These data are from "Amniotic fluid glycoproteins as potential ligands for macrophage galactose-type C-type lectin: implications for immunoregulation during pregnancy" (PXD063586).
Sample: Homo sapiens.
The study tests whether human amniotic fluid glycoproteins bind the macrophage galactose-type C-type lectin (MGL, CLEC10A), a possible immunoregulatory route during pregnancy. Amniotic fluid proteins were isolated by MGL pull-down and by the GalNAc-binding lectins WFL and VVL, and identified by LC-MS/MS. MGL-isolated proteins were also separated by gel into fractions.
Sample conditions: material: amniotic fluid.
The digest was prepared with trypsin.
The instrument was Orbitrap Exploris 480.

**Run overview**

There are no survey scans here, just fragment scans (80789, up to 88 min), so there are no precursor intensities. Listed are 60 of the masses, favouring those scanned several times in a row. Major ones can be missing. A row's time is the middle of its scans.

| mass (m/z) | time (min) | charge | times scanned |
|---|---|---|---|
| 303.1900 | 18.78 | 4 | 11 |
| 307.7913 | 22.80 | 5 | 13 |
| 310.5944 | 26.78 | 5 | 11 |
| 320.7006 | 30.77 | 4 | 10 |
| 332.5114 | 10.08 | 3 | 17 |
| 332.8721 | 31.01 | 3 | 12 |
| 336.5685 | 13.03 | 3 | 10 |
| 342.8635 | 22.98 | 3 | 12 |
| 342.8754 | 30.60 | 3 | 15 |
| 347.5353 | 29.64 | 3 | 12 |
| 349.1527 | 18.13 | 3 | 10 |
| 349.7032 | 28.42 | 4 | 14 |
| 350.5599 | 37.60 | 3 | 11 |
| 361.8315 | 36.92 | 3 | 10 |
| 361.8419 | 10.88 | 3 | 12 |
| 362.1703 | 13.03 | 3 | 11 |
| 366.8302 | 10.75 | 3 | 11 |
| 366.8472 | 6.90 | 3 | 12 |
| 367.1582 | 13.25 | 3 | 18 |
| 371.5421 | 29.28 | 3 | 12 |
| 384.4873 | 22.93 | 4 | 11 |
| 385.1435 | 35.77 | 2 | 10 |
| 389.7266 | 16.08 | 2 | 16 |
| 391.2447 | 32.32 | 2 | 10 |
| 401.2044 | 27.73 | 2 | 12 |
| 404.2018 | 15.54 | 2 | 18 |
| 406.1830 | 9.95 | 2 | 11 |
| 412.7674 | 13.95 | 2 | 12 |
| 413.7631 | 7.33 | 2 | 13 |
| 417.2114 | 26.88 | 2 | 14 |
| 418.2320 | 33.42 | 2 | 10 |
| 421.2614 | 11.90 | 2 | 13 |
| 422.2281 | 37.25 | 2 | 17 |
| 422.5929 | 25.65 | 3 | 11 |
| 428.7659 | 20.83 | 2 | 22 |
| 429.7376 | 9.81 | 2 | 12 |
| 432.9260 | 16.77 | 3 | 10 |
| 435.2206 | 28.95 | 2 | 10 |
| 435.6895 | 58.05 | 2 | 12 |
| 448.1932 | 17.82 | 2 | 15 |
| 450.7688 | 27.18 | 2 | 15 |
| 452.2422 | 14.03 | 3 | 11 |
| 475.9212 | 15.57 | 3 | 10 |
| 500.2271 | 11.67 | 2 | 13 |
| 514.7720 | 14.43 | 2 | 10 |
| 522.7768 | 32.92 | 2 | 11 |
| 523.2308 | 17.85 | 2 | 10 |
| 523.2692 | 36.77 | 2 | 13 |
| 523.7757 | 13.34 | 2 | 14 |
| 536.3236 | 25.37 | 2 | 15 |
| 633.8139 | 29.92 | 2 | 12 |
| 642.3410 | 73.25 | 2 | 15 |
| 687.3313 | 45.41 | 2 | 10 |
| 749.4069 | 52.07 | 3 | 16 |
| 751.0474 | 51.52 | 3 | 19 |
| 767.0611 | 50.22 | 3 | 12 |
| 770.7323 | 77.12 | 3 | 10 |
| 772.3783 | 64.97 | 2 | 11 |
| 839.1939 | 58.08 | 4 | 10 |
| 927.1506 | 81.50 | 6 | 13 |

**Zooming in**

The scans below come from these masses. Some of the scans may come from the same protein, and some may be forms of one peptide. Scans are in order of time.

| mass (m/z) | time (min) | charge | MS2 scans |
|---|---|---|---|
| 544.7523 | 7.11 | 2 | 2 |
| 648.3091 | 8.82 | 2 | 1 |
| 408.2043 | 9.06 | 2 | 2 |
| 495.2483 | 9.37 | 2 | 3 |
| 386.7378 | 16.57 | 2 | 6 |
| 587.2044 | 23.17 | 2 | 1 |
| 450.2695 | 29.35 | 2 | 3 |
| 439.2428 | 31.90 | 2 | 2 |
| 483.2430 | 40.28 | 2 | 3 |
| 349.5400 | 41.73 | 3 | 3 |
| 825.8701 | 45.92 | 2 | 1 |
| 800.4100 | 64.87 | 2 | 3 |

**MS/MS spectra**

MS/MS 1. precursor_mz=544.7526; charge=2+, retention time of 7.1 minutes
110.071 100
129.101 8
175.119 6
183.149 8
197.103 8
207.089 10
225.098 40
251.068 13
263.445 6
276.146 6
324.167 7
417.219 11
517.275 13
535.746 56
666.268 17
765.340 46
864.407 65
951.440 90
Peaks accounted for: [(175.119, "y1"), (517.275, "y5"), (666.268, "y6"), (765.340, "y7"), (864.407, "y8"), (951.440, "y9"), (225.098, "b2"), (324.167, "b3"), (207.089, "b2-H2O"), (197.103, "a2"), (535.746, "precursor-H2O²⁺"), (110.071, "immonium H")]
Candidate peptides:
  HSVVC[Methylthio]PASSR (99%)
From: Lymphocyte antigen 6D (LY6D, Q14210)

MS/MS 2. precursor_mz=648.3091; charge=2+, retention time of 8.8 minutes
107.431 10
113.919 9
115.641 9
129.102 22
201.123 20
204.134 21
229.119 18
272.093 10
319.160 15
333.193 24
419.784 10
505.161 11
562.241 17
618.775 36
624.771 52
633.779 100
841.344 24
Peaks accounted for: [(204.134, "y2"), (319.160, "y3"), (562.241, "y5"), (229.119, "b2"), (129.102, "y1-H2O"), (201.123, "a2")]
Candidate peptides:
  EVILC[Methylthio]KDQDGK selected as M+2 (55%)
  EVILC[Methylthio]KDQ[Deamidated]DGK selected as M+1 (10%)
From: Syntenin-1 (SDCBP, O00560), if the peptide is right

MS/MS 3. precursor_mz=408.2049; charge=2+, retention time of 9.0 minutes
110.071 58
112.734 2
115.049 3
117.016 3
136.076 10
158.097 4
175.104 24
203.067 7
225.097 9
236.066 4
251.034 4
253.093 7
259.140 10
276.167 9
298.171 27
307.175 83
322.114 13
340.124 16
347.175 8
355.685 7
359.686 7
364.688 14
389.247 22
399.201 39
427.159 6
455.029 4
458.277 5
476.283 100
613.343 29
Peaks accounted for: [(276.167, "y2"), (476.283, "y4"), (613.343, "y5"), (307.175, "y5²⁺"), (364.688, "y6²⁺"), (203.067, "b2"), (340.124, "b3"), (259.140, "y2-NH3"), (458.277, "y4-H2O"), (298.171, "y5-H2O²⁺"), (355.685, "y6-H2O²⁺"), (322.114, "b3-H2O"), (399.201, "precursor-H2O²⁺"), (225.097, "internal DH-CO"), (253.093, "internal DH"), (110.071, "immonium H")]
Candidate peptides:
  SDHISTR (90%)
From: Low-density lipoprotein receptor-related protein 1B (LRP1B, Q9NZR2) (or a close relative)

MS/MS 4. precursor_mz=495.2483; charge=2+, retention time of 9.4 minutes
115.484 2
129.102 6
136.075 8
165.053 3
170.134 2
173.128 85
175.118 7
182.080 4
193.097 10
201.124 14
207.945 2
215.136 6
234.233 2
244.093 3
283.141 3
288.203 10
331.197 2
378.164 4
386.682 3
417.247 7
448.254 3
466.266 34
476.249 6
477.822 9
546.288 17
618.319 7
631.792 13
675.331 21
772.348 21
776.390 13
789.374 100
Peaks accounted for: [(175.118, "y1"), (288.203, "y2"), (417.247, "y3"), (546.288, "y4"), (675.331, "y5"), (789.374, "y6"), (201.124, "b2"), (772.348, "y6-NH3"), (386.682, "y6-NH3²⁺"), (173.128, "a2"), (244.093, "internal NE")]
Candidate peptides:
  SLNEEEIR (99%)
From: Syntenin-1 (SDCBP, O00560)

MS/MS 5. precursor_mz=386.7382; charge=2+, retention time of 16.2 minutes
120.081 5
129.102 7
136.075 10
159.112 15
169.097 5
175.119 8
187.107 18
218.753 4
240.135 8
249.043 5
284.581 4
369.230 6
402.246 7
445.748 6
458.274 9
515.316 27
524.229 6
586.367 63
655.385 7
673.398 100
Peaks accounted for: [(175.119, "y1"), (402.246, "y3"), (586.367, "y5"), (673.398, "y6"), (187.107, "b2"), (655.385, "y6-H2O"), (169.097, "b2-H2O"), (240.135, "b3-H2O"), (159.112, "a2")]
Candidate peptides:
  VSALQVR (90%)
From: Isoform 3 of IQ domain-containing protein C (IQCC, Q4KMZ1-3)

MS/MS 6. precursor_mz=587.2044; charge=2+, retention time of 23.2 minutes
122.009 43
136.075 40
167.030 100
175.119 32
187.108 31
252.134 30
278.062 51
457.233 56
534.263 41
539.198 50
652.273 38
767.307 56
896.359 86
Peaks accounted for: [(539.198, "y4"), (652.273, "y5"), (767.307, "y6"), (896.359, "y7"), (278.062, "b2"), (122.009, "a1")]
Candidate peptides:
  C[Methylthio]QEDLC[Methylthio]NEK (99%)
From: Lymphocyte antigen 6D (LY6D, Q14210)

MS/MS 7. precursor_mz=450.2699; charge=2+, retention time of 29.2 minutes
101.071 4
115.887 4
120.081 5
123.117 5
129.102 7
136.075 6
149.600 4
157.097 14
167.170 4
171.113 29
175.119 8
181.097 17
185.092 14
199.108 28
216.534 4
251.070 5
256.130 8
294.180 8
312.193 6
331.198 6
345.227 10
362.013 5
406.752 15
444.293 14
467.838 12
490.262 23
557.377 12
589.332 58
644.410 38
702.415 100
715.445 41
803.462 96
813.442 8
Peaks accounted for: [(175.119, "y1"), (345.227, "y3"), (444.293, "y4"), (557.377, "y5"), (644.410, "y6"), (715.445, "y7"), (406.752, "y8²⁺"), (185.092, "b2"), (256.130, "b3"), (157.097, "a2")]
Candidate peptides:
  SPASLVGLR (99%)
From: Syntenin-1 (SDCBP, O00560)

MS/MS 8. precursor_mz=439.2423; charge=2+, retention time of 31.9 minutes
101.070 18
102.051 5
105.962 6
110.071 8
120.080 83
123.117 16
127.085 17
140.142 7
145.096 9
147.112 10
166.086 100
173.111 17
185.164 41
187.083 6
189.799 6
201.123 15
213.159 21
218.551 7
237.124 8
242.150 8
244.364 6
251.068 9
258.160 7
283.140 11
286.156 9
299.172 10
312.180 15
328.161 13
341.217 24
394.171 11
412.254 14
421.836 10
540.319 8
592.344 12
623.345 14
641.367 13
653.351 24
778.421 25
Peaks accounted for: [(166.086, "y1"), (237.124, "y2"), (778.421, "y7"), (213.159, "b2"), (341.217, "b3"), (412.254, "b4"), (540.319, "b5"), (641.367, "b6"), (623.345, "b6-H2O"), (185.164, "a2"), (242.150, "internal IQ"), (328.161, "internal QAQ"), (101.070, "immonium Q"), (120.080, "immonium F")]
Candidate peptides:
  VIQAQTAF (99%)
From: Syntenin-1 (SDCBP, O00560)

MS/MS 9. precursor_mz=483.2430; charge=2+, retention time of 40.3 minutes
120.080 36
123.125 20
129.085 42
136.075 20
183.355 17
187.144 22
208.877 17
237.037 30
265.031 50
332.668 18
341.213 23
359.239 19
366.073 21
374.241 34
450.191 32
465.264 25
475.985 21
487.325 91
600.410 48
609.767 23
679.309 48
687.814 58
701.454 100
Peaks accounted for: [(374.241, "y4"), (487.325, "y5"), (600.410, "y6"), (701.454, "y7"), (265.031, "b2"), (366.073, "b3"), (237.037, "a2")]
Candidate peptides:
  C[Methylthio]DTLLGGIK (99%)
From: BPI fold-containing family B member 4 (BPIFB4, P59827)

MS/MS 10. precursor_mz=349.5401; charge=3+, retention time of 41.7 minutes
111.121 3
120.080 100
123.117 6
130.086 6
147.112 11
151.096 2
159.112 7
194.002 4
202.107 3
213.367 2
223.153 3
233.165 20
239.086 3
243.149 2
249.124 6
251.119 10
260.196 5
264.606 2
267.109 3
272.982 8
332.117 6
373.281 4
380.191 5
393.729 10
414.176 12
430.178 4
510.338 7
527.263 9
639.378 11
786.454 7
Peaks accounted for: [(147.112, "y1"), (260.196, "y2"), (373.281, "y3"), (510.338, "y4"), (639.378, "y5"), (786.454, "y6"), (393.729, "y6²⁺"), (130.086, "y1-NH3"), (243.149, "b2-H2O"), (233.165, "a2"), (267.109, "internal EH"), (380.191, "internal EHI"), (414.176, "internal FEH"), (527.263, "internal IFEH"), (120.080, "immonium F")]
Candidate peptides:
  FIFEHIIK (99%)
From: Syntenin-1 (SDCBP, O00560)

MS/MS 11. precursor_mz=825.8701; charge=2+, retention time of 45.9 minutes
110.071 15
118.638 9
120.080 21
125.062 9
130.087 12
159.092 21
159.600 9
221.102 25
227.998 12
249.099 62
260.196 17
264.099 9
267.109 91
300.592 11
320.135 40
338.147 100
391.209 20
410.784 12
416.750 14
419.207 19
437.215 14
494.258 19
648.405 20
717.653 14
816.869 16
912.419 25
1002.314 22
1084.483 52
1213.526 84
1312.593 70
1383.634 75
Peaks accounted for: [(260.196, "y2"), (648.405, "y5"), (1084.483, "y9"), (1213.526, "y10"), (1312.593, "y11"), (1383.634, "y12"), (267.109, "b2"), (338.147, "b3"), (437.215, "b4"), (130.087, "y1-NH3"), (249.099, "b2-H2O"), (320.135, "b3-H2O"), (419.207, "b4-H2O"), (110.071, "immonium H"), (120.080, "immonium F")]
Candidate peptides:
  EHAVEGDC[Methylthio]DFQLLK selected as M+1 (99%)
From: Alpha-2-HS-glycoprotein (AHSG, P02765)

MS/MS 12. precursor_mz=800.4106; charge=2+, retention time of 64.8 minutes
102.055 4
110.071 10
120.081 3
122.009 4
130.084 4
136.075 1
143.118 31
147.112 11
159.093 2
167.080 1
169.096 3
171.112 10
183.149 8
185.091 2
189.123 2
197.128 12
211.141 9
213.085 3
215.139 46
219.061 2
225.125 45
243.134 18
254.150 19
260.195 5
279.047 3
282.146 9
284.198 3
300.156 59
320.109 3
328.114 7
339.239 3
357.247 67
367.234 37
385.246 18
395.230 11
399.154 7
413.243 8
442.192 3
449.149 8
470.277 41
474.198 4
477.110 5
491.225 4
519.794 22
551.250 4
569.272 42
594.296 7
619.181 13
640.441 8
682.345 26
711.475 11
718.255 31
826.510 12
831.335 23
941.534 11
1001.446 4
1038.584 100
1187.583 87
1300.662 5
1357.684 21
Peaks accounted for: [(147.112, "y1"), (260.195, "y2"), (357.247, "y3"), (640.441, "y6"), (711.475, "y7"), (826.510, "y8"), (941.534, "y9"), (1038.584, "y10"), (519.794, "y10²⁺"), (1187.583, "y11"), (594.296, "y11²⁺"), (1300.662, "y12"), (1357.684, "y13"), (243.134, "b2"), (300.156, "b3"), (413.243, "b4"), (130.084, "y1-NH3"), (339.239, "y3-H2O"), (225.125, "b2-H2O"), (282.146, "b3-H2O"), (395.230, "b4-H2O"), (102.055, "a1"), (215.139, "a2"), (385.246, "a4"), (143.118, "internal LG-CO"), (171.112, "internal LG"), (185.091, "internal PD-CO"), (213.085, "internal PD"), (284.198, "internal LGI"), (320.109, "internal GIC[Methylthio]"), (328.114, "internal PDD"), (399.154, "internal PDDA"), (477.110, "internal C[Methylthio]PDD")]
Candidate peptides:
  ELGIC[Methylthio]PDDAAVIPIK (99%)
From: Prolactin-inducible protein (PIP, P12273)

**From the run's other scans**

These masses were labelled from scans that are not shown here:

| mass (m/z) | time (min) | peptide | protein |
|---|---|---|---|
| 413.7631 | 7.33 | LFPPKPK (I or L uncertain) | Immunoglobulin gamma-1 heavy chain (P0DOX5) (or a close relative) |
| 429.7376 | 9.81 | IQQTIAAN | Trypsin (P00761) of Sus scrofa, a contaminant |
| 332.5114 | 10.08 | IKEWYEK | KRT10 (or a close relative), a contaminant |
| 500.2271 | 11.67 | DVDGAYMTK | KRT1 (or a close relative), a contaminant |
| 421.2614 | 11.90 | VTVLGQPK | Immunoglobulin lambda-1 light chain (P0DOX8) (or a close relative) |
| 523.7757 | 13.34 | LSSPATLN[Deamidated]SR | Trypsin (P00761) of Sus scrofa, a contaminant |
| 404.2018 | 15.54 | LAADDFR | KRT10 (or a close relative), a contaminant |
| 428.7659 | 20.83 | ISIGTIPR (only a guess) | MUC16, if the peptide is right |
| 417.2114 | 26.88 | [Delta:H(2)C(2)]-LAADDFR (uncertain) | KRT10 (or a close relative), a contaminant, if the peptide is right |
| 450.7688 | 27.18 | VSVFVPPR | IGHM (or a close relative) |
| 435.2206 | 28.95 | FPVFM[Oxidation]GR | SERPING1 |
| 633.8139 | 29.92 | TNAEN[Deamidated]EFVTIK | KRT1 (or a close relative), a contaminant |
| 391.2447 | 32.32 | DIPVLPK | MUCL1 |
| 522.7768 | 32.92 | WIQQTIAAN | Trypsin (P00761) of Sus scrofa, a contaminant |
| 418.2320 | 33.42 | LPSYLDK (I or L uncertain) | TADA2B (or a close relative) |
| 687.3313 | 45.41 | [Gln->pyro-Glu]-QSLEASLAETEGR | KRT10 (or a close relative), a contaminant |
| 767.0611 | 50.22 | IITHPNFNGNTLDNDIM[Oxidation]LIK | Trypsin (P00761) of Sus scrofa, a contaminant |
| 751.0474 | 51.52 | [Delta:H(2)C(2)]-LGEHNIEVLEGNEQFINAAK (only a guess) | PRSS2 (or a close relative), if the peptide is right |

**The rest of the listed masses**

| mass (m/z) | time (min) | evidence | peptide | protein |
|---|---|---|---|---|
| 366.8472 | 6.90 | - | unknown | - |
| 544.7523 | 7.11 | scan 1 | HSVVC[Methylthio]PASSR | LY6D |
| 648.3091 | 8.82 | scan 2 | EVILC[Methylthio]KDQDGK selected as M+2 (uncertain) | SDCBP, if the peptide is right |
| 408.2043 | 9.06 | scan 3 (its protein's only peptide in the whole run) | SDHISTR | LRP1B (or a close relative) (rests on one peptide) |
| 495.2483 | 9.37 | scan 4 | SLNEEEIR | SDCBP |
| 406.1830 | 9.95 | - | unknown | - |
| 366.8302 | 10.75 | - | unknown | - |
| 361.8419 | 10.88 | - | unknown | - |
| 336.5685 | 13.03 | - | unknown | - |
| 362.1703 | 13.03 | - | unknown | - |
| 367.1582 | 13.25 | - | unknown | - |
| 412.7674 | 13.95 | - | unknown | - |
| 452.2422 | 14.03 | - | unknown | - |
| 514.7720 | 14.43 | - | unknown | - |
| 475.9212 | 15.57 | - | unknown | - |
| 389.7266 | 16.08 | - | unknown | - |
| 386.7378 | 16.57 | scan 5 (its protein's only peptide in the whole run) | VSALQVR | IQCC (rests on one peptide) |
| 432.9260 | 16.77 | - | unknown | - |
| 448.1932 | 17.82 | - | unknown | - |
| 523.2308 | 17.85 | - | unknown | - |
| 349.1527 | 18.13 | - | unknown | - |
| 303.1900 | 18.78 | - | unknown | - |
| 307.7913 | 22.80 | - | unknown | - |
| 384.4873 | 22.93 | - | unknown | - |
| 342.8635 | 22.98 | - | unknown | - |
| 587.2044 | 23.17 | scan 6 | C[Methylthio]QEDLC[Methylthio]NEK | LY6D |
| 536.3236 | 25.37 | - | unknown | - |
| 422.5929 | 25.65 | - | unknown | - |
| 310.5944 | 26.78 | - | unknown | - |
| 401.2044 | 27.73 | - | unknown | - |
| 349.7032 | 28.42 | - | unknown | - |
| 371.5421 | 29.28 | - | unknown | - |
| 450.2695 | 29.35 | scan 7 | SPASLVGLR | SDCBP |
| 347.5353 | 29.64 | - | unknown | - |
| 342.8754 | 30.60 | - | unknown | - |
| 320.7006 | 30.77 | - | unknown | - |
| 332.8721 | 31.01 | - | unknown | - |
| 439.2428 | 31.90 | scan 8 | VIQAQTAF | SDCBP |
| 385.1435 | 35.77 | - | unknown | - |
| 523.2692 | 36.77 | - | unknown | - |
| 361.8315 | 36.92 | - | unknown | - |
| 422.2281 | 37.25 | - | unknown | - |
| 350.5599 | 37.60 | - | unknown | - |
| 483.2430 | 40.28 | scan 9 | C[Methylthio]DTLLGGIK | BPIFB4 |
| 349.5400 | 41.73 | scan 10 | FIFEHIIK | SDCBP |
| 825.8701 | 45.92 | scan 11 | EHAVEGDC[Methylthio]DFQLLK selected as M+1 | AHSG |
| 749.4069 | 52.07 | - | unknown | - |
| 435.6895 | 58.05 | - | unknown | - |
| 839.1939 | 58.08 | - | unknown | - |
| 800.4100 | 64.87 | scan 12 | ELGIC[Methylthio]PDDAAVIPIK | PIP |
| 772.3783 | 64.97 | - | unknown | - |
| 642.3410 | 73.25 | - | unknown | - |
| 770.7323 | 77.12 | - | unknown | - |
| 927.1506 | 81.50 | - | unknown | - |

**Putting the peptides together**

- Scans 1 and 6: 2 peptides of Lymphocyte antigen 6D (LY6D, Q14210). These scans cover residues 34-43 and 87-95 of its 128 residues.
- Scans 4, 7, 8 and 10: 4 peptides of Syntenin-1 (SDCBP, O00560). These scans cover residues 15-22, 60-67, 145-153 and 273-280 of its 298 residues. Scan 2 may belong here too.